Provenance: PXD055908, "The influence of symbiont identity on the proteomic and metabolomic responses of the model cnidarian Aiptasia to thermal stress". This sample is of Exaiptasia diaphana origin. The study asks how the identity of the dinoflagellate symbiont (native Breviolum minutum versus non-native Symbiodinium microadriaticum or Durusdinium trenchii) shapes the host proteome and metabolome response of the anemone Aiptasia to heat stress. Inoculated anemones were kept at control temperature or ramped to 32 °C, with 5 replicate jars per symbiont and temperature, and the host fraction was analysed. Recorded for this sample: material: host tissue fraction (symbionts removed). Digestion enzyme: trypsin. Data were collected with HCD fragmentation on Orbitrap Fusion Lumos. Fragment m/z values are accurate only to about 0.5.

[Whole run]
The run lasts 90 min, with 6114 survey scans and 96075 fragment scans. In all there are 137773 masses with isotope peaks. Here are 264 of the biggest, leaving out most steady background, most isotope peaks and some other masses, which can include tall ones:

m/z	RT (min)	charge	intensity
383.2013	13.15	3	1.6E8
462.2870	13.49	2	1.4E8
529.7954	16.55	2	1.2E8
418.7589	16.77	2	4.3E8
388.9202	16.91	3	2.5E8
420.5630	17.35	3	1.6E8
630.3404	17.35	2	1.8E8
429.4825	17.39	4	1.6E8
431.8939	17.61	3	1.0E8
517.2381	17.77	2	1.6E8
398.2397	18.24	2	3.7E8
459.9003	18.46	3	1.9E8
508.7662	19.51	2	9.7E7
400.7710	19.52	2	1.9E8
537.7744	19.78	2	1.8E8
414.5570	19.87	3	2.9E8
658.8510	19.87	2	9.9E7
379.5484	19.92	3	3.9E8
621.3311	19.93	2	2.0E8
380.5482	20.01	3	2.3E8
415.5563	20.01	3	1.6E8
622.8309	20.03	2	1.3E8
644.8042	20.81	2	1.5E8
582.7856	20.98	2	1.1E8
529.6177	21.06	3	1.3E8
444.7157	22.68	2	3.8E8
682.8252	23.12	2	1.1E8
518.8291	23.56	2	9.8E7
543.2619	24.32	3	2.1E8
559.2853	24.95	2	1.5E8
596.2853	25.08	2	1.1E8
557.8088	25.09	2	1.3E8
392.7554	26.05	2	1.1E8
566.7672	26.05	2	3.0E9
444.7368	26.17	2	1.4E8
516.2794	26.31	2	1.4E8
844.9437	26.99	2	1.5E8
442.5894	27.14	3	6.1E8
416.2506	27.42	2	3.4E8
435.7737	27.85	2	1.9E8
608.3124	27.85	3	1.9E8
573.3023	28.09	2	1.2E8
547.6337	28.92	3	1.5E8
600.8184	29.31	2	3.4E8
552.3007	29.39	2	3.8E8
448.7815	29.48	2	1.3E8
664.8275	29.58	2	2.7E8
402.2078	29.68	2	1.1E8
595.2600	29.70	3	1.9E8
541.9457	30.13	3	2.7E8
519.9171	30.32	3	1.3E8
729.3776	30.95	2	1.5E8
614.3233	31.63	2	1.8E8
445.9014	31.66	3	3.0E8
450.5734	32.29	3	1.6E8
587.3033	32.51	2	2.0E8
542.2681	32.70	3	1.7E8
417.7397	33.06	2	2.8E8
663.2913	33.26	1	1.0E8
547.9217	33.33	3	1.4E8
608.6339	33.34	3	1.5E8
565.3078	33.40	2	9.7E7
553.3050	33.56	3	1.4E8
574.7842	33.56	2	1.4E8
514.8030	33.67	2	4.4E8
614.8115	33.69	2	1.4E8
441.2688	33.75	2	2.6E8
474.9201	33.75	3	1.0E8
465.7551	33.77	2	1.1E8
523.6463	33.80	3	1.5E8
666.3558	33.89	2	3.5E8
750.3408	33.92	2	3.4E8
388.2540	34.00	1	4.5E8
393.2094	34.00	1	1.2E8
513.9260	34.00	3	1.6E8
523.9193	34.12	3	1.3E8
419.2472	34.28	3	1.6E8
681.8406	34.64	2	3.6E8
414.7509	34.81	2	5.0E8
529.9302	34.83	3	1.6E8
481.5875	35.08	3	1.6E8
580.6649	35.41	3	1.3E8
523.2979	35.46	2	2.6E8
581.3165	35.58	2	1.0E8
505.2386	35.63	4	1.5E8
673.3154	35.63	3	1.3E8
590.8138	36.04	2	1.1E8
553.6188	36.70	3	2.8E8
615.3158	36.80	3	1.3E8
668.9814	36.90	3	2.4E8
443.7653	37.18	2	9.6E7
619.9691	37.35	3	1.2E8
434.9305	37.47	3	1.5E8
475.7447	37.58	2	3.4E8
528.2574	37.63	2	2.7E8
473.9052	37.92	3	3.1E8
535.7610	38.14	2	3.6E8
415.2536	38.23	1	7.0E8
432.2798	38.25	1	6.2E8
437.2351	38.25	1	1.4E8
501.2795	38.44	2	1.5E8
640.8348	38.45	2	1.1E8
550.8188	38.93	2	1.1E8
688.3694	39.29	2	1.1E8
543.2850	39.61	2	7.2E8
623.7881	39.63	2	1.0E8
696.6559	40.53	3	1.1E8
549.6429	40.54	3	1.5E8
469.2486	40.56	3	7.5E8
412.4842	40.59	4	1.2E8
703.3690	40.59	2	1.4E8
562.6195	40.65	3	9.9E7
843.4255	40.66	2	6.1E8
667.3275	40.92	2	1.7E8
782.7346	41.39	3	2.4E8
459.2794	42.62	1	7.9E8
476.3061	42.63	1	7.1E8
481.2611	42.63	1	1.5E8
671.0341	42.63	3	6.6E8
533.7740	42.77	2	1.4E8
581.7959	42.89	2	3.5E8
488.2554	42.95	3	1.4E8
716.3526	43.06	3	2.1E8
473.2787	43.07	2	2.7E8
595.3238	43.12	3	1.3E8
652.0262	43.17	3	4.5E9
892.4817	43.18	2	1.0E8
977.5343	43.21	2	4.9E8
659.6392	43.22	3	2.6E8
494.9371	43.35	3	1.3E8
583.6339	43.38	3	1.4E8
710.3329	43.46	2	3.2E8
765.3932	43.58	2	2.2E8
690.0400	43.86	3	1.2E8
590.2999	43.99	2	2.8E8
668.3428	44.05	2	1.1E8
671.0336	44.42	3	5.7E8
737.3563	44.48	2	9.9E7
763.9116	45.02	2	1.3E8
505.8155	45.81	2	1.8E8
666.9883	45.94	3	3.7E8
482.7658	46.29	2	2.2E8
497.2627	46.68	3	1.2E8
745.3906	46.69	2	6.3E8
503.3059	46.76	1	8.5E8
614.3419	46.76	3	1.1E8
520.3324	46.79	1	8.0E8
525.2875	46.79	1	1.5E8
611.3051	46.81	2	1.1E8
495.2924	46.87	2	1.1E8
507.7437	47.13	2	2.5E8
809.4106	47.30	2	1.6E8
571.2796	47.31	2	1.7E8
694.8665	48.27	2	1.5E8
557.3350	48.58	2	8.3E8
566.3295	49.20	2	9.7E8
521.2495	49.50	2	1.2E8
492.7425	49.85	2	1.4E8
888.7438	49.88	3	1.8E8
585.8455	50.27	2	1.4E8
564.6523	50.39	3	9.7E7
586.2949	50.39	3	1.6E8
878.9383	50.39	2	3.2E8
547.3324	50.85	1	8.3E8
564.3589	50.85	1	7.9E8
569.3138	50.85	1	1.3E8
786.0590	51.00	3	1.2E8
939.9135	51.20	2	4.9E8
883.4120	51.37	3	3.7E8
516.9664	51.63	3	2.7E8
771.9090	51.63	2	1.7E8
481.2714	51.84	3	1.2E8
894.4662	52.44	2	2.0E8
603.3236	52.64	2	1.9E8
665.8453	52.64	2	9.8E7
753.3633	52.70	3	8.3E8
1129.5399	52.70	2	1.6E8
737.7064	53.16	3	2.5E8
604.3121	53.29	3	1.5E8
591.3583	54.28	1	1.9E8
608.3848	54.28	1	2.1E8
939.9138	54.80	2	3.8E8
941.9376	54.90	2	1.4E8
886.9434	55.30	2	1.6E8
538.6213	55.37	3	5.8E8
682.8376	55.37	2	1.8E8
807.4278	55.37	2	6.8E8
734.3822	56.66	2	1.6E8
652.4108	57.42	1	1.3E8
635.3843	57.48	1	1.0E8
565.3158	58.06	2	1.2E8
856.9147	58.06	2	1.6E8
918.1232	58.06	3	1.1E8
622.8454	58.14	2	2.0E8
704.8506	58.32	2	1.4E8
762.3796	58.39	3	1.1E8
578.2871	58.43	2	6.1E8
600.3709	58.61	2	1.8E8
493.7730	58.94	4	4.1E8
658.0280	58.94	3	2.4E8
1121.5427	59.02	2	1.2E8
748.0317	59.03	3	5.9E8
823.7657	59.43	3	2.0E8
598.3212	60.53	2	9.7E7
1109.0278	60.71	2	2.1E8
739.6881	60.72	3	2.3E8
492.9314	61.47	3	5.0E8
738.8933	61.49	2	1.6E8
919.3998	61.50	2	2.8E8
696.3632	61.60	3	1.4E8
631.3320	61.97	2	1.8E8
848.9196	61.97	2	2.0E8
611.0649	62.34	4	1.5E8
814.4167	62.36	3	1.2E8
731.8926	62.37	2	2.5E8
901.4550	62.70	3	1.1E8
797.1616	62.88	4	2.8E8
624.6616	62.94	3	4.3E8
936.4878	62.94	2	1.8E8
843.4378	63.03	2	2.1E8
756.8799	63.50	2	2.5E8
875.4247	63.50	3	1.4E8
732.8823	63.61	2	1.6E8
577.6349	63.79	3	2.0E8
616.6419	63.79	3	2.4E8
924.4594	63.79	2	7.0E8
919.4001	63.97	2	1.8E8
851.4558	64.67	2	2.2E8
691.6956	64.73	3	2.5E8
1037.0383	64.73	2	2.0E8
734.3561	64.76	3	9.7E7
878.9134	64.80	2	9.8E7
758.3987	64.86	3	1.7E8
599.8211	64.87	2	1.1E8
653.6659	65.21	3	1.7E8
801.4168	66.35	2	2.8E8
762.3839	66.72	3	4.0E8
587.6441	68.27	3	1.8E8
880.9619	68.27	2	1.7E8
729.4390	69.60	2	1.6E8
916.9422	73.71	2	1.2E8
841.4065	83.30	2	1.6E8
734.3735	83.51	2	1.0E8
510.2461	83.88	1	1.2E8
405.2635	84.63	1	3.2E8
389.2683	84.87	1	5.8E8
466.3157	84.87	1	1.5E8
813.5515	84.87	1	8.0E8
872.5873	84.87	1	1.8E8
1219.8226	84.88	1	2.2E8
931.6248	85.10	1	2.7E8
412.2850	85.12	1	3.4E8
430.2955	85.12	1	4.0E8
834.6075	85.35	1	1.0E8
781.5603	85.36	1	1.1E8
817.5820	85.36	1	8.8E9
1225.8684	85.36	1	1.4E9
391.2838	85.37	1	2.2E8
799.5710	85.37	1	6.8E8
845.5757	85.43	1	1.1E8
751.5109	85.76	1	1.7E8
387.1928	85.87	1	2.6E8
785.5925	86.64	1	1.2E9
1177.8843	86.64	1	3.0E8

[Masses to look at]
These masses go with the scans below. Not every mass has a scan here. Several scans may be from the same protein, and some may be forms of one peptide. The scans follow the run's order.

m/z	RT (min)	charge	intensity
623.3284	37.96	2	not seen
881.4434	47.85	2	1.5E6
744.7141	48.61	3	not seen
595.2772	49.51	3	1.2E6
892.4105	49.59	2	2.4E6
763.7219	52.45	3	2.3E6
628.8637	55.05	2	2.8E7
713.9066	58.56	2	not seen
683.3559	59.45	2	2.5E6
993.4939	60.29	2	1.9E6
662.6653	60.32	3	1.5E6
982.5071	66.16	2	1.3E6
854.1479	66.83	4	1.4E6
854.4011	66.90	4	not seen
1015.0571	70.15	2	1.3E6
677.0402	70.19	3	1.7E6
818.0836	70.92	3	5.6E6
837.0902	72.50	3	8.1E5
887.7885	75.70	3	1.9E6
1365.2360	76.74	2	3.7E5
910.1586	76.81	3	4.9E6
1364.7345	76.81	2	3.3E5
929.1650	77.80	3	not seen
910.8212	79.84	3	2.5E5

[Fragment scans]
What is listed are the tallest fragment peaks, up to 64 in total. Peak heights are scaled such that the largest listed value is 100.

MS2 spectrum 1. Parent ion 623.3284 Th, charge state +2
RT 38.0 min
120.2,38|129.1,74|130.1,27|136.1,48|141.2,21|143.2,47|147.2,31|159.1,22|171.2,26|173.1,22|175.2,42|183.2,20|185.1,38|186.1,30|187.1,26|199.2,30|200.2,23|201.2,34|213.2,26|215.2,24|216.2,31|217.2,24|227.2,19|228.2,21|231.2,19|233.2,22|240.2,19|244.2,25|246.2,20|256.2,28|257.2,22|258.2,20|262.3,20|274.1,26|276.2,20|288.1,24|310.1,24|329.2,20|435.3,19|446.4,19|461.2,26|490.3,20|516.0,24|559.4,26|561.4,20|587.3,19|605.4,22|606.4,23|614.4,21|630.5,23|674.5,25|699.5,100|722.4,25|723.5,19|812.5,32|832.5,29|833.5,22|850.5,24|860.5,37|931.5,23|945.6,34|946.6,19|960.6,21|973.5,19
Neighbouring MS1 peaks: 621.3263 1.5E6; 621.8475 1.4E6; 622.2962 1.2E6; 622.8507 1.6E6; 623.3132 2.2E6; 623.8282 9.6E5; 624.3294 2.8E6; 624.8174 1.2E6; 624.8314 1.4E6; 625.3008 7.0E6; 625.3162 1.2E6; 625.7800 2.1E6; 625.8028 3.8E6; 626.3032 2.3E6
Rank 1: unknown

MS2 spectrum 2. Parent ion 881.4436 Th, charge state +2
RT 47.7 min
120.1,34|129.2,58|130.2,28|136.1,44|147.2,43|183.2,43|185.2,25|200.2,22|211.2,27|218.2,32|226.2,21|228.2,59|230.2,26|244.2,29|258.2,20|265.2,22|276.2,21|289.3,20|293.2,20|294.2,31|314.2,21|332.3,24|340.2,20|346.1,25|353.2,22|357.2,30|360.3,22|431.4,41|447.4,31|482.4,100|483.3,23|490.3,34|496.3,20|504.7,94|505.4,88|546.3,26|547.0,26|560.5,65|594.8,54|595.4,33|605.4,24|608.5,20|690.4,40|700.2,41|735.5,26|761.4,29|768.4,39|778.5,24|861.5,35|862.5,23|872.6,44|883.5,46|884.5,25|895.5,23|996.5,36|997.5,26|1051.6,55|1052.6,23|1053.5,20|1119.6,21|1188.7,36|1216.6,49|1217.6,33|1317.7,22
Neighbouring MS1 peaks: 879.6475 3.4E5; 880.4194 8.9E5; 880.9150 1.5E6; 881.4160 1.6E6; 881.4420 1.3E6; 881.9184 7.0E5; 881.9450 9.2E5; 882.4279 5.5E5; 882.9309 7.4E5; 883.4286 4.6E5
Rank 1: EYAPIHGVADYVSAAAK
Probability correct: 99%
Ions assigned: y1+ 147.2 | y2+ 218.2 | y3+ 289.3 | y4+ 360.3 | y5+ 447.4 | y9+ 895.5 | y11+ 1051.6 | y12+ 1188.7 | y12++ 594.8 | y14++ 700.2 | y15++ 735.5 | b2+ 293.2 | b7+ 768.4 | b11+ 1216.6 | y1-H2O+ 129.2 | y2-H2O+ 200.2 | b3-H2O+ 346.1 | a2+ 265.2 | y6+ or a5+ 546.3 | precursor-H2O++ 872.6 | Imm-Y 136.1 | y11+ isotope 1052.6 | b11+ isotope 1217.6

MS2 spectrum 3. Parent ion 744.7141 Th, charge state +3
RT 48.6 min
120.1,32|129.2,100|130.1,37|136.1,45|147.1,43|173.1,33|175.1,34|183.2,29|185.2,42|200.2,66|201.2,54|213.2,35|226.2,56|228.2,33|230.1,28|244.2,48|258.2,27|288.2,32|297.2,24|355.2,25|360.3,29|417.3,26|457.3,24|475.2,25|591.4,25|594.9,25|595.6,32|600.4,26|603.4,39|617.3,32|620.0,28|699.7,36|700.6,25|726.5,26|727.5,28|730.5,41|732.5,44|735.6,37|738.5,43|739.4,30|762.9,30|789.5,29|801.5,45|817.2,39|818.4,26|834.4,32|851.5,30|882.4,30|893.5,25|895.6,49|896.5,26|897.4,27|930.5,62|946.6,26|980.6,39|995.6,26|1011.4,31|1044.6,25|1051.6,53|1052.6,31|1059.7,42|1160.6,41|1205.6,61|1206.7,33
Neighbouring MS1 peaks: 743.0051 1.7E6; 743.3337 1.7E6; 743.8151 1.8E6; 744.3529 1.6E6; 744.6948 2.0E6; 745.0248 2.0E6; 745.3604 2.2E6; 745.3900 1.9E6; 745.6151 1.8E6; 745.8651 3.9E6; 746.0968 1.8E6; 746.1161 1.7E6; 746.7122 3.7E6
Relative to scan 2, the neutral mass is about 470.25 Da heavier. The peaks in common include scan 2's y1+, y4+, y9+, y11+, y12++, y14++ and y15++.
Rank 1: NLDKEYAPIHGVADYVSAAAK
Probability correct: 99%
Ions assigned: y1+ 147.1 | y4+ 360.3 | y7++ 355.2 | y9+ 895.6 | y11+ 1051.6 | y12++ 594.9 | y14++ 699.7 | y15++ 735.6 | y16++ 817.2 | y20++ 1059.7 | b2+ 228.2 | b5+ 600.4 | b7+ 834.4 | b9+ 1044.6 | b10++ 591.4 | b11++ 620.0 | b16++ 893.5 | y1-H2O+ 129.2 | y15-H2O++ 726.5 | a2+ or y2-H2O+ 200.2 | Imm-Y 136.1 | y9+ isotope 896.5 | y11+ isotope 1052.6

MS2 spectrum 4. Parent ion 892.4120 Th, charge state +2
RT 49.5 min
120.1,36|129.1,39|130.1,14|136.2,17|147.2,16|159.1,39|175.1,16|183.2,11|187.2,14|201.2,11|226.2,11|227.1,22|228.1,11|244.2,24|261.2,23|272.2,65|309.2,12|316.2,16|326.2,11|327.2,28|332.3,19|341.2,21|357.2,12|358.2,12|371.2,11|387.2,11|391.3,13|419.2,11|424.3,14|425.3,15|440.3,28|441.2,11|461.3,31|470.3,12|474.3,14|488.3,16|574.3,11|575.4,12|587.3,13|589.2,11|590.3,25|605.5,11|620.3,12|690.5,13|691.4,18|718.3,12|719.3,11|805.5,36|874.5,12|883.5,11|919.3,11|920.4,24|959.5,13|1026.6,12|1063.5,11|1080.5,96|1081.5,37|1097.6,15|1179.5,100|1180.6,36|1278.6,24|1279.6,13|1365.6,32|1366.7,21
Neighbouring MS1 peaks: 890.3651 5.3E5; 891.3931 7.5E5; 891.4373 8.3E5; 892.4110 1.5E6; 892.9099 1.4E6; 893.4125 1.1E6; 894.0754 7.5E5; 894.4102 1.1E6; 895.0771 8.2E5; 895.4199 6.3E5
Rank 1: TGLFSVVC[Carbamidomethyl]DSQEEANK
Probability correct: 99%
Ions assigned: y1+ 147.2 | y2+ 261.2 | y3+ 332.3 | y4+ 461.3 | y5+ 590.3 | y6+ 718.3 | y7+ 805.5 | y8+ 920.4 | y9+ 1080.5 | y10+ 1179.5 | y11+ 1278.6 | y12+ 1365.6 | b2+ 159.1 | b3+ 272.2 | b4+ 419.2 | y1-H2O+ 129.1 | b5-H2O+ 488.3 | b6-H2O+ 587.3 | a4+ 391.3 | a3+ or y2-NH3+ 244.2 | precursor-H2O++ 883.5 | Imm-F 120.1 | y9+ isotope 1081.5 | y10+ isotope 1180.6 | y11+ isotope 1279.6 | y12+ isotope 1366.7

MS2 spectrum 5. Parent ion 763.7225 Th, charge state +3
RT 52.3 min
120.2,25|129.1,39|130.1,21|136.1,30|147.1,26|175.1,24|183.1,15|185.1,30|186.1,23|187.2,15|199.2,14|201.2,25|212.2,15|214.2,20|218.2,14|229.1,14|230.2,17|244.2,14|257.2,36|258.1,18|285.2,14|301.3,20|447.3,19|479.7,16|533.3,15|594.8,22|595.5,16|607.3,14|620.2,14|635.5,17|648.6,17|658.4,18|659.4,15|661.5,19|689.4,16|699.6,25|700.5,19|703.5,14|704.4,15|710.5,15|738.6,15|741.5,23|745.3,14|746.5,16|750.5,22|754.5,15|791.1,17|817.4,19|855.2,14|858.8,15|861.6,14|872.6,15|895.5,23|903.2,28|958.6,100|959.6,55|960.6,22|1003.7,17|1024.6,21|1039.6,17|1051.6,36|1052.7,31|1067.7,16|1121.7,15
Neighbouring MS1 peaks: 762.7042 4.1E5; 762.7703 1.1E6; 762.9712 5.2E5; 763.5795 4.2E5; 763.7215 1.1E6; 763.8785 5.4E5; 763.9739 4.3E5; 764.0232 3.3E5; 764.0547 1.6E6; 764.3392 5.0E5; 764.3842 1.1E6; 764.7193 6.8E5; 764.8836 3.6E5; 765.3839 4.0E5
Compared with scan 3, the neutral mass is about 57.03 Da heavier. The peaks in common include scan 3's y1+, y9+, y11+ and y12++. Shifted by that mass, divided by the ion's charge: scan 3's b2+ to 285.2, b11++ to 648.6.
Rank 1: [Carbamidomethyl]-NLDKEYAPIHGVADYVSAAAK
Probability correct: 65%
Ions assigned: y1+ 147.1 | y2+ 218.2 | y5+ 447.3 | y9+ 895.5 | y11+ 1051.6 | y12++ 594.8 | b2+ 285.2 | b11++ 648.6 | b14++ 791.1 | y1-H2O+ 129.1 | a2+ 257.2 | b15++ or y17-H2O++ 872.6 | Imm-Y 136.1

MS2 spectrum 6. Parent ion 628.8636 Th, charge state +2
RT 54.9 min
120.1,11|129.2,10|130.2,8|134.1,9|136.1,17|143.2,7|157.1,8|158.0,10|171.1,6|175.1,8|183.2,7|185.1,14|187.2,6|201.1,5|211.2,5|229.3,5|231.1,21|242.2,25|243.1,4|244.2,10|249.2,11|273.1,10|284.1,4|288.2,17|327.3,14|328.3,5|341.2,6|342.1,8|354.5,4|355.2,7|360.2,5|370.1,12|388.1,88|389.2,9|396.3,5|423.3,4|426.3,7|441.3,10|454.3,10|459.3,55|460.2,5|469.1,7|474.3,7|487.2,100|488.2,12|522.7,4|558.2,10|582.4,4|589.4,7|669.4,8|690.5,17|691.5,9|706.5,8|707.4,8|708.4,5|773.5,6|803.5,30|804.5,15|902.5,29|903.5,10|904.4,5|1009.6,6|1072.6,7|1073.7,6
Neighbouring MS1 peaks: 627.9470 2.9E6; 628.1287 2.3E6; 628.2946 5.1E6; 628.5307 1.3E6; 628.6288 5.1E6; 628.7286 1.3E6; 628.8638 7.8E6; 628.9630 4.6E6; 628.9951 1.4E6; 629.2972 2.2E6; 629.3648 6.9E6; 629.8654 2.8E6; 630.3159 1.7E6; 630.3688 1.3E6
Rank 1: LAGLVLTDADLR
Probability correct: 99%
Ions assigned: y1+ 175.1 | y2+ 288.2 | y4+ 474.3 | y5+ 589.4 | y6+ 690.5 | y7+ 803.5 | y8+ 902.5 | y10+ 1072.6 | b2+ 185.1 | b3+ 242.2 | b4+ 355.2 | b5+ 454.3 | a4+ 327.3 | a5+ 426.3 | y6+ isotope 691.5 | y7+ isotope 804.5 | y8+ isotope 903.5 | y10+ isotope 1073.7

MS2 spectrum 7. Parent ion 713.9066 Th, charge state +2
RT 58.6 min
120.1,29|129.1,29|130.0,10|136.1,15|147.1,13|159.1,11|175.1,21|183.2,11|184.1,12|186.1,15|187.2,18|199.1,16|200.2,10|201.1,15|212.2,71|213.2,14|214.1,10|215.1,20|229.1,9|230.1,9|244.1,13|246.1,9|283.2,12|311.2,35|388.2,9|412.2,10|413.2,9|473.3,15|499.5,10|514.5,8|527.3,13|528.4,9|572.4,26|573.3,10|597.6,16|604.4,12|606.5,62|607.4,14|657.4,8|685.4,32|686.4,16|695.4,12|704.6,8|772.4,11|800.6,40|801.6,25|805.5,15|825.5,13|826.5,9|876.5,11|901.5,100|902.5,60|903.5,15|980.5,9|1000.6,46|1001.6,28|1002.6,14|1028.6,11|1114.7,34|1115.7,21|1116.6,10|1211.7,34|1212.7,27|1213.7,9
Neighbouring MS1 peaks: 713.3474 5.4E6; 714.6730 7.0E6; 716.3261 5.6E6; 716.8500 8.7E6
Rank 1: LTPNVTDIVNIAR with an M+1 precursor
Probability correct: 98%
Ions assigned: y1+ 175.1 | y2+ 246.1 | y4+ 473.3 | y5+ 572.4 | y6+ 685.4 | y7+ 800.6 | y8+ 901.5 | y9+ 1000.6 | y10+ 1114.7 | y11+ 1211.7 | y11++ 606.5 | b2+ 215.1 | a2+ 187.2 | precursor-H2O++ 704.6 | y5+ isotope 573.3 | y6+ isotope 686.4 | y7+ isotope 801.6 | y8+ isotope 902.5 | y9+ isotope 1001.6 | y10+ isotope 1115.7 | y11+ isotope 1212.7

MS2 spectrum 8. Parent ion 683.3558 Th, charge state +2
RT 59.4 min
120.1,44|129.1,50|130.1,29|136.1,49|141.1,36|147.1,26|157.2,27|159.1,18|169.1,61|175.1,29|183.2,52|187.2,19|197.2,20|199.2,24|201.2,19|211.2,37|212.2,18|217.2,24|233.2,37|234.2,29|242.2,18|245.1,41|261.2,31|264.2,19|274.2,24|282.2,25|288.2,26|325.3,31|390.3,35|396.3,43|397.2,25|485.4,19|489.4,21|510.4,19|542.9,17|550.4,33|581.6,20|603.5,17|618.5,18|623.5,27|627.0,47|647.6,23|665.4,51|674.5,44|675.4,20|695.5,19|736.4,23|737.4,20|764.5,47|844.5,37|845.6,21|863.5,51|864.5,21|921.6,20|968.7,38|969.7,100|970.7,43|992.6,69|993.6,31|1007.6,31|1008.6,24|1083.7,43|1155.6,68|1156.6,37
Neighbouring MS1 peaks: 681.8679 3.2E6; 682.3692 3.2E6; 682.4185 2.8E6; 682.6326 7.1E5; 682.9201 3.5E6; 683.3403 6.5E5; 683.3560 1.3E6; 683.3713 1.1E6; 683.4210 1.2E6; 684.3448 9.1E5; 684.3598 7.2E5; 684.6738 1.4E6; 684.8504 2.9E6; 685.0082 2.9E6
Rank 1: LPYEVVDFEVR
Probability correct: 99%
Ions assigned: y1+ 175.1 | y2+ 274.2 | y4+ 550.4 | y5+ 665.4 | y6+ 764.5 | y7+ 863.5 | y8+ 992.6 | y9+ 1155.6 | y10++ 627.0 | b2+ 211.2 | y1-H2O+ 157.2 | b4-H2O+ 485.4 | a2+ 183.2 | precursor-H2O++ 674.5 | Imm-F 120.1 | Imm-Y 136.1 | y7+ isotope 864.5 | y8+ isotope 993.6 | y9+ isotope 1156.6

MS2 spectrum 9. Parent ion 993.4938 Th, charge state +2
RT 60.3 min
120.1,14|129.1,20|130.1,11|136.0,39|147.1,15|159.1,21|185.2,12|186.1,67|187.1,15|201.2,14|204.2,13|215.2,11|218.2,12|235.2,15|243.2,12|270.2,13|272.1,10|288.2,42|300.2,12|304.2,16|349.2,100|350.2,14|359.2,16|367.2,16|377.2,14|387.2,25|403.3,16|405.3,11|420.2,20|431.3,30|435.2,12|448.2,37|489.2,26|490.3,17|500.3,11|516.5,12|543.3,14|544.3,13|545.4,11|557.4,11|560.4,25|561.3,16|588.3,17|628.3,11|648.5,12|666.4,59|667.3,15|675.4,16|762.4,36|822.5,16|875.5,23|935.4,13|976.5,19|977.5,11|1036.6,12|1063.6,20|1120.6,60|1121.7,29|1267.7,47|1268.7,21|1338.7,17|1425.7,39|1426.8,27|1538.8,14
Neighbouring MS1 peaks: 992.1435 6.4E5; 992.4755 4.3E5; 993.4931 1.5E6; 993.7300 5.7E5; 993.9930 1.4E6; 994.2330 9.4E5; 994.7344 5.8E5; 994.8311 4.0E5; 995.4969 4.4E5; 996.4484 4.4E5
Rank 1: ANYVISAFGSTLSDENVAK
Probability correct: 99%
Ions assigned: y1+ 147.1 | y2+ 218.2 | y4+ 431.3 | y5+ 560.4 | y6+ 675.4 | y7+ 762.4 | y8+ 875.5 | y9+ 976.5 | y9++ 489.2 | y10+ 1063.6 | y11+ 1120.6 | y12+ 1267.7 | y13+ 1338.7 | y14+ 1425.7 | y15+ 1538.8 | b2+ 186.1 | b3+ 349.2 | b4+ 448.2 | b5+ 561.3 | b6+ 648.5 | b14+ 1426.8 | y1-H2O+ 129.1 | y2-NH3+ 201.2 | y3-NH3+ 300.2 | a4+ 420.2 | b5-H2O+ or y5-NH3+ 543.3 | Imm-F 120.1 | Imm-Y 136.0 | b3+ isotope 350.2 | y9+ isotope 977.5 | y11+ isotope 1121.7 | y12+ isotope 1268.7

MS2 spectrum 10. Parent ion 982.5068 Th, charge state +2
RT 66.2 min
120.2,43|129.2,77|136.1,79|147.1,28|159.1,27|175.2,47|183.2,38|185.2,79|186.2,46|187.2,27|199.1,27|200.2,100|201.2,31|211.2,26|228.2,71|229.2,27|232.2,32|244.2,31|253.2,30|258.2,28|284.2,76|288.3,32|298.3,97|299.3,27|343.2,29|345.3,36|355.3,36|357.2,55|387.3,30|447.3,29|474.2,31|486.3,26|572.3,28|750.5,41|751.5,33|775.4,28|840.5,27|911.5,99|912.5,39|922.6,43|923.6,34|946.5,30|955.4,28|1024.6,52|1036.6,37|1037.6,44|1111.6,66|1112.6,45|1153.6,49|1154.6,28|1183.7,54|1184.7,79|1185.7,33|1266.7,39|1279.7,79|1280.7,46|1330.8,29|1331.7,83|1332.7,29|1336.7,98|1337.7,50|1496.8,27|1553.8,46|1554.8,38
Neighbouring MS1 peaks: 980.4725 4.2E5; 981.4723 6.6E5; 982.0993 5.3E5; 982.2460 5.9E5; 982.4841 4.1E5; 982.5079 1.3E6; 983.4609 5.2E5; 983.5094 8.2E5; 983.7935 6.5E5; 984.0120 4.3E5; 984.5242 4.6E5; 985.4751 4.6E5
Rank 1: IALLGC[Carbamidomethyl]GPASISC[Carbamidomethyl]ATFLGR
Probability correct: 99%
Ions assigned: y1+ 175.2 | y2+ 232.2 | y3+ 345.3 | y8+ 911.5 | y9+ 1024.6 | y10+ 1111.6 | y12+ 1279.7 | y13+ 1336.7 | y14+ 1496.8 | y15+ 1553.8 | b2+ 185.2 | b3+ 298.3 | y4-H2O+ 474.2 | b10-H2O+ 922.6 | Imm-F 120.2 | y8+ isotope 912.5 | y10+ isotope 1112.6 | y12+ isotope 1280.7 | y13+ isotope 1337.7 | y15+ isotope 1554.8

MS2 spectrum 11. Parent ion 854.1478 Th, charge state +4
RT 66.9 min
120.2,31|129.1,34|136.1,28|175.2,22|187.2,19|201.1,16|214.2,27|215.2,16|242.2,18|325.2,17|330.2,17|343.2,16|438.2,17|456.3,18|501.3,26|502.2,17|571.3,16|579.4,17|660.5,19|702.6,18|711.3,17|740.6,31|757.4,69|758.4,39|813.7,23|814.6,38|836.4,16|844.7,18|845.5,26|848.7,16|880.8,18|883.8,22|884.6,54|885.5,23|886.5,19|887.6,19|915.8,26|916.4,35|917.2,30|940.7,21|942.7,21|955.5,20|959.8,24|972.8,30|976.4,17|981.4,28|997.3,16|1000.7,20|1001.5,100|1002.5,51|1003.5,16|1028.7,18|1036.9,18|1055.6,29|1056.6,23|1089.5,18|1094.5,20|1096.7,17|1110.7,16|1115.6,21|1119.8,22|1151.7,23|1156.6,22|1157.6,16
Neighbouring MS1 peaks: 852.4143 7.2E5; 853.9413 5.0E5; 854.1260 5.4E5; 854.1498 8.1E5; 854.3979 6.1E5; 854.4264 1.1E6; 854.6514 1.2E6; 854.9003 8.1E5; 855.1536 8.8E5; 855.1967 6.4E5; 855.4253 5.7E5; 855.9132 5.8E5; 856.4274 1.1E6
Rank 1: EGSSLDWSHITEQIGM[Oxidation]FC[Carbamidomethyl]YTGLKPEQVER
Probability correct: 99%
Ions assigned: y1+ 175.2 | y6+ 757.4 | y9+ 1055.6 | y10+ 1156.6 | y12++ 740.6 | y14++ 887.6 | y16++ 972.8 | y17++ 1036.9 | y19++ 1151.7 | y23+++ 942.7 | b2+ 187.2 | b4-H2O+ 343.2 | b5-H2O+ 456.3 | b6-H2O+ 571.3 | b10-H2O+ 1094.5 | y5+ or y11++ 660.5 | b9-H2O+ or y8-NH3+ 981.4 | Imm-F 120.2 | Imm-Y 136.1 | y6+ isotope 758.4 | y9+ isotope 1056.6 | y10+ isotope 1157.6

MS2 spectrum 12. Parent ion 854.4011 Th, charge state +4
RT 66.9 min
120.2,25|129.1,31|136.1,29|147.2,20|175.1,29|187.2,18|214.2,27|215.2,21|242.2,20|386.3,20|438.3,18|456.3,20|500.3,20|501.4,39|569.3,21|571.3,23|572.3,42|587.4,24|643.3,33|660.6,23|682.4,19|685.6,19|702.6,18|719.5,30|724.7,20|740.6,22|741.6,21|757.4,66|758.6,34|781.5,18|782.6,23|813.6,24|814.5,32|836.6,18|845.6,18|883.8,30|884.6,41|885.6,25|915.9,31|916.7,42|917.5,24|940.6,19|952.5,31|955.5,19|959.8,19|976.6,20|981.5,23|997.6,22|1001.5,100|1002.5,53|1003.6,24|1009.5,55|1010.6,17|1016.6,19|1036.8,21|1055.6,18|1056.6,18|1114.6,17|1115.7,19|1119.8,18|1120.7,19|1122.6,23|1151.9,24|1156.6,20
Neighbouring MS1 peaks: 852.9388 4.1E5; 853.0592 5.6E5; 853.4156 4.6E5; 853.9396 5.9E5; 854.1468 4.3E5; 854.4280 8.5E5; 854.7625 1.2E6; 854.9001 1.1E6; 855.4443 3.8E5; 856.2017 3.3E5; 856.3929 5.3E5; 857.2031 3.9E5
Rank 1: EGSSLDWSHITEQIGM[Oxidation]FC[Carbamidomethyl]YTGLKPEQVER with an M+1 precursor
Probability correct: 90%
Ions assigned: y1+ 175.1 | y6+ 757.4 | y9+ 1055.6 | y10+ 1156.6 | y15++ 915.9 | y17++ 1036.8 | y19++ 1151.9 | b2+ 187.2 | y3-NH3+ 386.3 | b5-H2O+ 456.3 | b6-H2O+ 571.3 | b19-H2O++ 1120.7 | b9++ or y8++ 500.3 | y11++ or y5+ 660.6 | b9-H2O+ or y8-NH3+ 981.5 | Imm-F 120.2 | Imm-Y 136.1 | y6+ isotope 758.6

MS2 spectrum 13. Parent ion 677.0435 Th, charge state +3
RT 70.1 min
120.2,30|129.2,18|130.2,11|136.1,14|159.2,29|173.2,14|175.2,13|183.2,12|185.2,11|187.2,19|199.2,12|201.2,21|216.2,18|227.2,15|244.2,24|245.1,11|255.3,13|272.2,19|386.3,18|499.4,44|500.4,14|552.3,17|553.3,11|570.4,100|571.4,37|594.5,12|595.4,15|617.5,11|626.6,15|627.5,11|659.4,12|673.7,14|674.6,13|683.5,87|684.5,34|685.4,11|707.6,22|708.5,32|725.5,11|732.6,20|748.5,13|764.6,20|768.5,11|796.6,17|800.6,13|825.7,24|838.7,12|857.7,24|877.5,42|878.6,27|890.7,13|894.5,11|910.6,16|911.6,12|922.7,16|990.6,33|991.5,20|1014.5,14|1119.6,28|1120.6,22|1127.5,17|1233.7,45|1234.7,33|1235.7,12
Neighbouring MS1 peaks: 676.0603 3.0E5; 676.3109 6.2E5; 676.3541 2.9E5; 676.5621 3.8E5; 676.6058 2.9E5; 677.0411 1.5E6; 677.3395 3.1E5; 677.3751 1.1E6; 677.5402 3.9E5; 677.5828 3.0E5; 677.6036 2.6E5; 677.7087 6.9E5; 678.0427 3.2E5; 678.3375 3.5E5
Rank 1: [Acetyl]-ALSTHPVEIENLLALNPR
Probability correct: 99%
Ions assigned: y1+ 175.2 | y2+ 272.2 | y3+ 386.3 | y4+ 499.4 | y5+ 570.4 | y6+ 683.5 | y7+ 796.6 | y8+ 910.6 | b2+ 227.2 | b5+ 552.3 | b7+ 748.5 | b8+ 877.5 | b9+ 990.6 | b10+ 1119.6 | b11+ 1233.7 | b11++ 617.5 | y2-NH3+ 255.3 | a2+ 199.2 | y4+ isotope 500.4 | y5+ isotope 571.4 | y6+ isotope 684.5 | b8+ isotope 878.6 | b9+ isotope 991.5 | b10+ isotope 1120.6 | b11+ isotope 1234.7

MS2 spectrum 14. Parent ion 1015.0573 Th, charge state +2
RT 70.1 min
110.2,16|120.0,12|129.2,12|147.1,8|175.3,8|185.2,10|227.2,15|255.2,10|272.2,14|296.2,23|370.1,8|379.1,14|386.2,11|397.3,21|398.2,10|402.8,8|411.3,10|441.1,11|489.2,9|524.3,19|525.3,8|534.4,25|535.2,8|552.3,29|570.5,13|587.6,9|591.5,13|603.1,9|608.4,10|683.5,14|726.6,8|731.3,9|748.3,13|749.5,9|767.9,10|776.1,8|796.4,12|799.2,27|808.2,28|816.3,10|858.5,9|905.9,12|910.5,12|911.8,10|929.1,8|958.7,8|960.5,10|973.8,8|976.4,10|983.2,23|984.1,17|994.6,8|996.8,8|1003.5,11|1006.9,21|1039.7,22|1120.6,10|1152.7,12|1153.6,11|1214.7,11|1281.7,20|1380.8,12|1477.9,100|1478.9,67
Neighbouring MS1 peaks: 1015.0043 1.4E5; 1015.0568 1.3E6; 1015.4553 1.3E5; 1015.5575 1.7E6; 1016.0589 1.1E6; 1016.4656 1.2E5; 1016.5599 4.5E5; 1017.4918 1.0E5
Same neutral mass as scan 13, at another charge and at about the same time. Recurring here: scan 13's b7+, y1+, y2+, y3+, y5+, y6+, y7+ and y8+.
Rank 1: [Acetyl]-ALSTHPVEIENLLALNPR
Probability correct: 99%
Ions assigned: y1+ 175.3 | y2+ 272.2 | y3+ 386.2 | y5+ 570.5 | y6+ 683.5 | y7+ 796.4 | y8+ 910.5 | y9+ 1039.7 | y10+ 1152.7 | y11+ 1281.7 | y12+ 1380.8 | y13+ 1477.9 | y14++ 808.2 | y15++ 858.5 | y17++ 958.7 | b2+ 227.2 | b5+ 552.3 | b7+ 748.3 | y2-NH3+ 255.2 | b3-H2O+ 296.2 | b4-H2O+ 397.3 | b5-H2O+ 534.4 | a5+ 524.3 | Imm-H 110.2 | b5-H2O+ isotope 535.2 | y10+ isotope 1153.6 | y13+ isotope 1478.9

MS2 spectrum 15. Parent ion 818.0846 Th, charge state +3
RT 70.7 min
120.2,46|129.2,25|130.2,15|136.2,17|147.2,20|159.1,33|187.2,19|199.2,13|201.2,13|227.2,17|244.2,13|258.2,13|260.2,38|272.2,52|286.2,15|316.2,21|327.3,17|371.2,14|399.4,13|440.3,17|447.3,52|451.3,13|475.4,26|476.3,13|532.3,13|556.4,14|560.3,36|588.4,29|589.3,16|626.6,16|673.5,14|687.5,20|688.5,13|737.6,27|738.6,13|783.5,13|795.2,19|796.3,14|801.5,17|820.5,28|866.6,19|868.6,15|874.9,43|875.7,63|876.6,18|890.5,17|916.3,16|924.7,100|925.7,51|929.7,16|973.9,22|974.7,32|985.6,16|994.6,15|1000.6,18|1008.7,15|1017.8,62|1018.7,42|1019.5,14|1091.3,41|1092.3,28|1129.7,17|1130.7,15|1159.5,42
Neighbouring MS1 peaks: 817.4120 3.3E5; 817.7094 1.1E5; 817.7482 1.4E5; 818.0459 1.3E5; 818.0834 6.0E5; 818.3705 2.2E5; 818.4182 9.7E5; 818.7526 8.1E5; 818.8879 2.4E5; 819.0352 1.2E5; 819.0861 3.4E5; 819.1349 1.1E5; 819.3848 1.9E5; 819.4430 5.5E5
Against scan 4, the neutral mass is about 668.42 Da heavier. Shared peaks include scan 4's b2+, b3+ and y1+. Moved by the same mass: scan 4's y2+ to 929.7 (y8+ here), y3+ to 1000.6 (y9+ here), y4+ to 1129.7 (y10+ here).
Rank 1: TGLFSVVC[Carbamidomethyl]DSQEEANKVLSQIK
Probability correct: 99%
Ions assigned: y1+ 147.2 | y2+ 260.2 | y4+ 475.4 | y5+ 588.4 | y6+ 687.5 | y8+ 929.7 | y9+ 1000.6 | y10+ 1129.7 | y13++ 737.6 | y14++ 795.2 | y15++ 874.9 | y16++ 924.7 | y18++ 1017.8 | y19++ 1091.3 | b2+ 159.1 | b3+ 272.2 | y1-H2O+ 129.2 | y18-H2O++ 1008.7 | a3+ 244.2 | Imm-F 120.2

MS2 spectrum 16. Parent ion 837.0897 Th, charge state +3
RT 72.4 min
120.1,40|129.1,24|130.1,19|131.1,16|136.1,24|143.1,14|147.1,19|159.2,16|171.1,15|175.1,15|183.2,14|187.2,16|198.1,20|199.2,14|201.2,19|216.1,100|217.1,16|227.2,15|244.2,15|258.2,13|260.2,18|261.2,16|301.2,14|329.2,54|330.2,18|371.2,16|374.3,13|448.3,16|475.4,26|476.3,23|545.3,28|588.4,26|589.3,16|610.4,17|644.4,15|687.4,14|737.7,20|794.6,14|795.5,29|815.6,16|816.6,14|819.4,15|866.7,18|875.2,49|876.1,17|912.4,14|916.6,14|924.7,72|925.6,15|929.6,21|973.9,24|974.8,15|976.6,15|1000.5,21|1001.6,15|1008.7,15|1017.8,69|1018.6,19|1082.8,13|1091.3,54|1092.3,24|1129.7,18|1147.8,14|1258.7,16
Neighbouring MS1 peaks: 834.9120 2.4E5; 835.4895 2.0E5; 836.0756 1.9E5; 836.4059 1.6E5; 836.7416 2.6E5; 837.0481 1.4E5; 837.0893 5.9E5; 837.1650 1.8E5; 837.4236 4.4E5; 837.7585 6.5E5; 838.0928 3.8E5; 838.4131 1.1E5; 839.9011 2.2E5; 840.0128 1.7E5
Relative to scan 15, this peptide measures about 57.02 Da heavier. Shared peaks include that scan's y8+, y9+, y10+, y13++, y15++, y16++, y18++ and y19++. Shifted by that mass: that scan's b2+ to 216.1, b3+ to 329.2.
Rank 1: [Carbamidomethyl]-TGLFSVVC[Carbamidomethyl]DSQEEANKVLSQIK
Probability correct: 85%
Ions assigned: y1+ 147.1 | y2+ 260.2 | y4+ 475.4 | y5+ 588.4 | y6+ 687.4 | y7+ 815.6 | y8+ 929.6 | y9+ 1000.5 | y10+ 1129.7 | y11+ 1258.7 | y13++ 737.7 | y15++ 875.2 | y16++ 924.7 | y17++ 973.9 | y18++ 1017.8 | y19++ 1091.3 | y20++ 1147.8 | b1+ 159.2 | b2+ 216.1 | b3+ 329.2 | y1-H2O+ 129.1 | y3-NH3+ 371.2 | b2-H2O+ 198.1 | b5-H2O+ 545.3 | a3+ 301.2 | a4+ 448.3 | Imm-F 120.1 | y9+ isotope 1001.6

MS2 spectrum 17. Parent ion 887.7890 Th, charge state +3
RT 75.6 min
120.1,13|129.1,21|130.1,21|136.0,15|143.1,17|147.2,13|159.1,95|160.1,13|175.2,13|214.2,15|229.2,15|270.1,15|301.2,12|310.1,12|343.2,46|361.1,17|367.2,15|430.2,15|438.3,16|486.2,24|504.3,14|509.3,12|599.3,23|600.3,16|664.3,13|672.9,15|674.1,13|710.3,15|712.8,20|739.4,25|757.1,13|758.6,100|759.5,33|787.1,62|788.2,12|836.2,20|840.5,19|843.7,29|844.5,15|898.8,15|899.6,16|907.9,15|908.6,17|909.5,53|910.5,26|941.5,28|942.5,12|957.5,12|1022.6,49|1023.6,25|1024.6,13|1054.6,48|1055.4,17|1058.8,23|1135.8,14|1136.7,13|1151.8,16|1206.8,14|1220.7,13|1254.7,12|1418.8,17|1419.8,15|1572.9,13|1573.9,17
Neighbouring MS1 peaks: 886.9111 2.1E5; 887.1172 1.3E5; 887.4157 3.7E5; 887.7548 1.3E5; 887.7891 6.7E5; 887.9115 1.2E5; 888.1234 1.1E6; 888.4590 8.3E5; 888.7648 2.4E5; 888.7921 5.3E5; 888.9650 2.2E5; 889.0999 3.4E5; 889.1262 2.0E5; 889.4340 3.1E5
Rank 1: SSWWSNVELGPPDAILGLTEAYKK
Probability correct: 99%
Ions assigned: y1+ 147.2 | y3+ 438.3 | y4+ 509.3 | y6+ 739.4 | y8+ 909.5 | y9+ 1022.6 | y10+ 1135.8 | y11+ 1206.8 | y13+ 1418.8 | y13++ 710.3 | y14++ 758.6 | y15+ 1572.9 | y15++ 787.1 | y16++ 843.7 | y17++ 907.9 | y18++ 957.5 | b2+ 175.2 | b3+ 361.1 | y1-H2O+ 129.1 | y1-NH3+ 130.1 | b3-H2O+ 343.2 | Imm-Y 136.0 | Imm-W 159.1 | y8+ isotope 910.5 | y9+ isotope 1023.6 | y13+ isotope 1419.8

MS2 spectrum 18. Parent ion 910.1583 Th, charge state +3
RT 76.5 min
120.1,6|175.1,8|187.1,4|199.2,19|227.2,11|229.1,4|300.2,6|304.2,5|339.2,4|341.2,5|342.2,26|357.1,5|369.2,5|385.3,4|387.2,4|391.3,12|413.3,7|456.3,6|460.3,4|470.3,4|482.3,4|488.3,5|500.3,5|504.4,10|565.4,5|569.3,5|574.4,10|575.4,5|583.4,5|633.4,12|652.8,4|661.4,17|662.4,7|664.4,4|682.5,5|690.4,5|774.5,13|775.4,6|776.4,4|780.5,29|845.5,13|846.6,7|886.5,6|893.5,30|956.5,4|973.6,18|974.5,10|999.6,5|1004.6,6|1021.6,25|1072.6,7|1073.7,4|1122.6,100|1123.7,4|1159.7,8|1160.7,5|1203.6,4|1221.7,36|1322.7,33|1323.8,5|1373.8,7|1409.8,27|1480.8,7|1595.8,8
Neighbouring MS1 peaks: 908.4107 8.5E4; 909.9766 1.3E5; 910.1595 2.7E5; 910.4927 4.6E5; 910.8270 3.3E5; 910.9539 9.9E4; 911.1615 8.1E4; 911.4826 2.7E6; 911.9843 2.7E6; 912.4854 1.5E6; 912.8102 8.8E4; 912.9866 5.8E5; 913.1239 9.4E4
Rank 1: LAFGVDSPVITNGLNASVQAISGTGALR
Probability correct: 90%
Ions assigned: y1+ 175.1 | y6+ 574.4 | y7+ 661.4 | y8+ 774.5 | y9+ 845.5 | y10+ 973.6 | y11+ 1072.6 | y12+ 1159.7 | b5+ 488.3 | b7+ 690.4 | b9+ 886.5 | b10+ 999.6 | y3-H2O+ 341.2 | y3-NH3+ 342.2 | y10-NH3+ 956.5 | b5-H2O+ 470.3 | b15-H2O+ 1480.8 | a3+ 304.2 | a5+ 460.3 | Imm-F 120.1 | y8+ isotope 775.4 | y9+ isotope 846.6 | y10+ isotope 974.5 | y11+ isotope 1073.7 | y12+ isotope 1160.7

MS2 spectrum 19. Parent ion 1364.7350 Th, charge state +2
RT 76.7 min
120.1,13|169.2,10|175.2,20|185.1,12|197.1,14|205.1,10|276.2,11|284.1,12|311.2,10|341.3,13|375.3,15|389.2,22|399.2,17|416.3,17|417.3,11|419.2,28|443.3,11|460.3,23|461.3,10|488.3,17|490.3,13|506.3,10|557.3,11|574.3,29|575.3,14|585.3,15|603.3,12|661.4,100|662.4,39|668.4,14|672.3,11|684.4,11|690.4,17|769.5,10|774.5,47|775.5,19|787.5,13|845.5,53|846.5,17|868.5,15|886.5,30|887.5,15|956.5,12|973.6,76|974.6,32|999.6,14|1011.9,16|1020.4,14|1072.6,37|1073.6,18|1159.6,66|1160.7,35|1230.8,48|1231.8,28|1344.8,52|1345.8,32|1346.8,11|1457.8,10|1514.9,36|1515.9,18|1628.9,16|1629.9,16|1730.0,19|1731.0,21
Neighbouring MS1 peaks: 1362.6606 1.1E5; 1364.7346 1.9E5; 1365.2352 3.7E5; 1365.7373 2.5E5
Same neutral mass as scan 18, at another charge and at about the same time. Shared peaks include that scan's y1+, y6+, y7+, y8+, y9+, y10+, y11+ and y12+.
Rank 1: LAFGVDSPVITNGLNASVQAISGTGALR
Probability correct: 99%
Ions assigned: y1+ 175.2 | y4+ 416.3 | y6+ 574.3 | y7+ 661.4 | y8+ 774.5 | y9+ 845.5 | y10+ 973.6 | y11+ 1072.6 | y12+ 1159.6 | y13+ 1230.8 | y14+ 1344.8 | y15+ 1457.8 | y16+ 1514.9 | y17+ 1628.9 | y18+ 1730.0 | y21++ 1020.4 | b2+ 185.1 | b4+ 389.2 | b5+ 488.3 | b6+ 603.3 | b7+ 690.4 | b8+ 787.5 | b9+ 886.5 | b10+ 999.6 | y3-H2O+ 341.3 | y4-NH3+ 399.2 | y6-NH3+ 557.3 | y10-NH3+ 956.5 | b6-H2O+ 585.3 | b7-H2O+ 672.3 | b8-H2O+ 769.5 | b9-H2O+ 868.5 | a5+ 460.3 | Imm-F 120.1 | y7+ isotope 662.4 | y8+ isotope 775.5 | y9+ isotope 846.5 | b9+ isotope 887.5 | y10+ isotope 974.6 | y11+ isotope 1073.6 | y12+ isotope 1160.7 | y13+ isotope 1231.8 | y14+ isotope 1345.8 | y16+ isotope 1515.9 | y17+ isotope 1629.9 | y18+ isotope 1731.0

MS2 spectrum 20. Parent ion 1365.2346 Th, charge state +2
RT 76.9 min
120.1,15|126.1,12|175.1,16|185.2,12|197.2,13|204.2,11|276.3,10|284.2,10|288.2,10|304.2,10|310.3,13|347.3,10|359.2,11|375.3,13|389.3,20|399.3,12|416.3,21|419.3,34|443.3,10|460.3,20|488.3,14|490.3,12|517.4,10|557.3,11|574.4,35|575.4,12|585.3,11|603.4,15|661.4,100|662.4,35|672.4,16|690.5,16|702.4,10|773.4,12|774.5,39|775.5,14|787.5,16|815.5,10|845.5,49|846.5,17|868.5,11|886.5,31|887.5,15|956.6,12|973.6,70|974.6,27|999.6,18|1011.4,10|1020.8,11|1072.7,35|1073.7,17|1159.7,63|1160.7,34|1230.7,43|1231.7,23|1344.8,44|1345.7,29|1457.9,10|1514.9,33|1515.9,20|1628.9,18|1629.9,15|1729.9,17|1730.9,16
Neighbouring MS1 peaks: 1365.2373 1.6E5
Rank 1: LAFGVDSPVITNGLNASVQAISGTGALR with an M+1 precursor
Probability correct: 95%
Ions assigned: y1+ 175.1 | y2+ 288.2 | y3+ 359.2 | y4+ 416.3 | y5+ 517.4 | y6+ 574.4 | y7+ 661.4 | y8+ 774.5 | y9+ 845.5 | y10+ 973.6 | y11+ 1072.7 | y12+ 1159.7 | y13+ 1230.7 | y14+ 1344.8 | y15+ 1457.9 | y16+ 1514.9 | y17+ 1628.9 | y18+ 1729.9 | b2+ 185.2 | b4+ 389.3 | b5+ 488.3 | b6+ 603.4 | b7+ 690.5 | b8+ 787.5 | b9+ 886.5 | b10+ 999.6 | y4-NH3+ 399.3 | y6-NH3+ 557.3 | y10-NH3+ 956.6 | b6-H2O+ 585.3 | b7-H2O+ 672.4 | b9-H2O+ 868.5 | a3+ 304.2 | a5+ 460.3 | Imm-F 120.1 | y7+ isotope 662.4 | y8+ isotope 775.5 | y9+ isotope 846.5 | b9+ isotope 887.5 | y10+ isotope 974.6 | y11+ isotope 1073.7 | y12+ isotope 1160.7 | y13+ isotope 1231.7 | y14+ isotope 1345.7 | y16+ isotope 1515.9 | y17+ isotope 1629.9 | y18+ isotope 1730.9

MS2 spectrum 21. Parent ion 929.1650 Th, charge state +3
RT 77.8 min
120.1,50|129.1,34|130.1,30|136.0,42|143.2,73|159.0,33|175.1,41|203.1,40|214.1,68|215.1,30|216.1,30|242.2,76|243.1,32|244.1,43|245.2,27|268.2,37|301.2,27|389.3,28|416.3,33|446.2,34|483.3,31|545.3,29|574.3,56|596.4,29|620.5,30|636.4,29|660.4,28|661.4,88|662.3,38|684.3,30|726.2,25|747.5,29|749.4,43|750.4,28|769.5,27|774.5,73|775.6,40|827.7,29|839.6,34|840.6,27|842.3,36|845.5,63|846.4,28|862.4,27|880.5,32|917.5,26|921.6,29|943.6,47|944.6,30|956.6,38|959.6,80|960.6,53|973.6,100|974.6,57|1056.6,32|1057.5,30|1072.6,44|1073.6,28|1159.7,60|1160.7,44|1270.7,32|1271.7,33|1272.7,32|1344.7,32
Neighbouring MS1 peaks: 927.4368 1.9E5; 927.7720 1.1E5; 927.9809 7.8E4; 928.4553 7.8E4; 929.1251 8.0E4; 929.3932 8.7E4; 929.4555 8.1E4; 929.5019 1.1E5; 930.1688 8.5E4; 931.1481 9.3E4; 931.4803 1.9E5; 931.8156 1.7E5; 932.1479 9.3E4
Relative to scan 19, the neutral mass is about 57.02 Da heavier. Shared peaks include scan 19's y6+, y7+, y8+, y9+, y10+, y11+, y12+ and y14+. Shifted by that mass: that scan's b2+ to 242.2, b4+ to 446.2, b5+ to 545.3, b6+ to 660.4, b7+ to 747.5.
Rank 1: [Carbamidomethyl]-LAFGVDSPVITNGLNASVQAISGTGALR
Probability correct: 65%
Ions assigned: y1+ 175.1 | y4+ 416.3 | y6+ 574.3 | y7+ 661.4 | y8+ 774.5 | y9+ 845.5 | y10+ 973.6 | y11+ 1072.6 | y12+ 1159.7 | y14+ 1344.7 | b2+ 242.2 | b3+ 389.3 | b4+ 446.2 | b5+ 545.3 | b6+ 660.4 | b7+ 747.5 | b9+ 943.6 | b10+ 1056.6 | b12+ 1271.7 | b12++ 636.4 | b15-H2O++ 769.5 | a1+ 143.2 | a2+ 214.1 | Imm-F 120.1 | y7+ isotope 662.3 | y8+ isotope 775.6 | y9+ isotope 846.4 | b9+ isotope 944.6 | y10+ isotope 974.6 | y11+ isotope 1073.6 | y12+ isotope 1160.7

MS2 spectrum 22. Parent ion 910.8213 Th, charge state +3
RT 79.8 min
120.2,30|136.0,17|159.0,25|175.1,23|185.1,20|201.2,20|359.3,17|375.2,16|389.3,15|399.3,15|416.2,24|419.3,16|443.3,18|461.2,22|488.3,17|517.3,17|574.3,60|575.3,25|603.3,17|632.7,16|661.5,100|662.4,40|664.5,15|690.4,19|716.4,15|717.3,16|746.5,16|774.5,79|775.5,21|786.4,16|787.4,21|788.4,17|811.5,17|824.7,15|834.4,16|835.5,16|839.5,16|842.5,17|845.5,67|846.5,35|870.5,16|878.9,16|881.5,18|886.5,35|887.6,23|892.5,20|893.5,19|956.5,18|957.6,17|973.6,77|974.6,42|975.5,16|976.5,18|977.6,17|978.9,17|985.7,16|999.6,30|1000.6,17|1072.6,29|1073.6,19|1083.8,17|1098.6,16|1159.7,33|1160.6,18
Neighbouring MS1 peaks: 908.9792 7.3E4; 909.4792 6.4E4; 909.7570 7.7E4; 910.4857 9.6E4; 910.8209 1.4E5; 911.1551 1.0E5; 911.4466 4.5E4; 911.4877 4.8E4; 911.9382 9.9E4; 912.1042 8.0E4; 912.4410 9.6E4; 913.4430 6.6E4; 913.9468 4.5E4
Rank 1: LAFGVDSPVITN[Deamidated]GLNASVQAISGTGALR with an M+1 precursor
Probability correct: 75%
Lower-ranked matches: LAFGVDSPVITNGLN[Deamidated]ASVQAISGTGALR with an M+1 precursor - 15%
Ions assigned (first sequence): y1+ 175.1 | y3+ 359.3 | y4+ 416.2 | y5+ 517.3 | y6+ 574.3 | y7+ 661.5 | y8+ 774.5 | y9+ 845.5 | y10+ 973.6 | y11+ 1072.6 | y12+ 1159.7 | b2+ 185.1 | b4+ 389.3 | b5+ 488.3 | b6+ 603.3 | b7+ 690.4 | b8+ 787.4 | b9+ 886.5 | b10+ 999.6 | b18++ 878.9 | y4-NH3+ 399.3 | y10-NH3+ 956.5 | Imm-F 120.2 | y6+ isotope 575.3 | y7+ isotope 662.4 | y8+ isotope 775.5 | y9+ isotope 846.5 | b9+ isotope 887.6 | y10+ isotope 974.6 | b10+ isotope 1000.6 | y11+ isotope 1073.6 | y12+ isotope 1160.6

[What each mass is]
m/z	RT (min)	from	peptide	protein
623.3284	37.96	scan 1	unknown	-
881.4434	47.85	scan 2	EYAPIHGVADYVSAAAK	Aspartate aminotransferase, mitochondrial (A0A913X1C6)
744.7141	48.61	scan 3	NLDKEYAPIHGVADYVSAAAK	Aspartate aminotransferase, mitochondrial (A0A913X1C6)
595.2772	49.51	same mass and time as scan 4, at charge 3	TGLFSVVC[Carbamidomethyl]DSQEEANK	Aspartate aminotransferase, mitochondrial (A0A913X1C6)
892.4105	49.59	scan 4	TGLFSVVC[Carbamidomethyl]DSQEEANK	Aspartate aminotransferase, mitochondrial (A0A913X1C6)
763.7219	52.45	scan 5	[Carbamidomethyl]-NLDKEYAPIHGVADYVSAAAK (uncertain)	Aspartate aminotransferase, mitochondrial (A0A913X1C6), if the peptide is right
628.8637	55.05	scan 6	LAGLVLTDADLR	Aspartate aminotransferase, mitochondrial (A0A913X1C6)
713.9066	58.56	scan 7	LTPNVTDIVNIAR with an M+1 precursor	Dihydropyrimidine dehydrogenase [NADP(+)] (A0A913X1L1)
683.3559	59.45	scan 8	LPYEVVDFEVR	Dihydropyrimidine dehydrogenase [NADP(+)] (A0A913X1L1)
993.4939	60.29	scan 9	ANYVISAFGSTLSDENVAK	Dihydropyrimidine dehydrogenase [NADP(+)] (A0A913X1L1)
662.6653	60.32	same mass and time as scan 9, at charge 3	ANYVISAFGSTLSDENVAK	Dihydropyrimidine dehydrogenase [NADP(+)] (A0A913X1L1)
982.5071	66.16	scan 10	IALLGC[Carbamidomethyl]GPASISC[Carbamidomethyl]ATFLGR	Dihydropyrimidine dehydrogenase [NADP(+)] (A0A913X1L1)
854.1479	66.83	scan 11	EGSSLDWSHITEQIGM[Oxidation]FC[Carbamidomethyl]YTGLKPEQVER	Aspartate aminotransferase, mitochondrial (A0A913X1C6)
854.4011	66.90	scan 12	EGSSLDWSHITEQIGM[Oxidation]FC[Carbamidomethyl]YTGLKPEQVER with an M+1 precursor	Aspartate aminotransferase, mitochondrial (A0A913X1C6)
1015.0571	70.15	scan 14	[Acetyl]-ALSTHPVEIENLLALNPR	Dihydropyrimidine dehydrogenase [NADP(+)] (A0A913X1L1)
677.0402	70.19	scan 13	[Acetyl]-ALSTHPVEIENLLALNPR	Dihydropyrimidine dehydrogenase [NADP(+)] (A0A913X1L1)
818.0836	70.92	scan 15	TGLFSVVC[Carbamidomethyl]DSQEEANKVLSQIK	Aspartate aminotransferase, mitochondrial (A0A913X1C6)
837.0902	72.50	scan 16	[Carbamidomethyl]-TGLFSVVC[Carbamidomethyl]DSQEEANKVLSQIK	Aspartate aminotransferase, mitochondrial (A0A913X1C6)
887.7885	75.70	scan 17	SSWWSNVELGPPDAILGLTEAYKK	Aspartate aminotransferase, mitochondrial (A0A913X1C6)
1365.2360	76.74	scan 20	LAFGVDSPVITNGLNASVQAISGTGALR with an M+1 precursor	Aspartate aminotransferase, mitochondrial (A0A913X1C6)
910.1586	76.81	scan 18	LAFGVDSPVITNGLNASVQAISGTGALR	Aspartate aminotransferase, mitochondrial (A0A913X1C6)
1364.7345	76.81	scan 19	LAFGVDSPVITNGLNASVQAISGTGALR	Aspartate aminotransferase, mitochondrial (A0A913X1C6)
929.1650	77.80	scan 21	[Carbamidomethyl]-LAFGVDSPVITNGLNASVQAISGTGALR (uncertain)	Aspartate aminotransferase, mitochondrial (A0A913X1C6), if the peptide is right
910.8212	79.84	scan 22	LAFGVDSPVITN[Deamidated]GLNASVQAISGTGALR with an M+1 precursor (uncertain)	Aspartate aminotransferase, mitochondrial (A0A913X1C6)

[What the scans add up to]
- Scans 2, 3, 4, 6, 11, 12, 15, 16, 17, 18, 19, 20 and 22: 8 peptides of Aspartate aminotransferase, mitochondrial (A0A913X1C6). These scans cover residues 26-49, 87-135, 284-305, 322-333 and 361-389 of its 426 residues. Scans 5 and 21 may belong here too.
- Scans 7, 8, 9, 10, 13 and 14: 5 peptides of Dihydropyrimidine dehydrogenase [NADP(+)] (A0A913X1L1). These scans cover residues 2-19, 188-206, 234-244, 430-448 and 709-721 of its 1025 residues.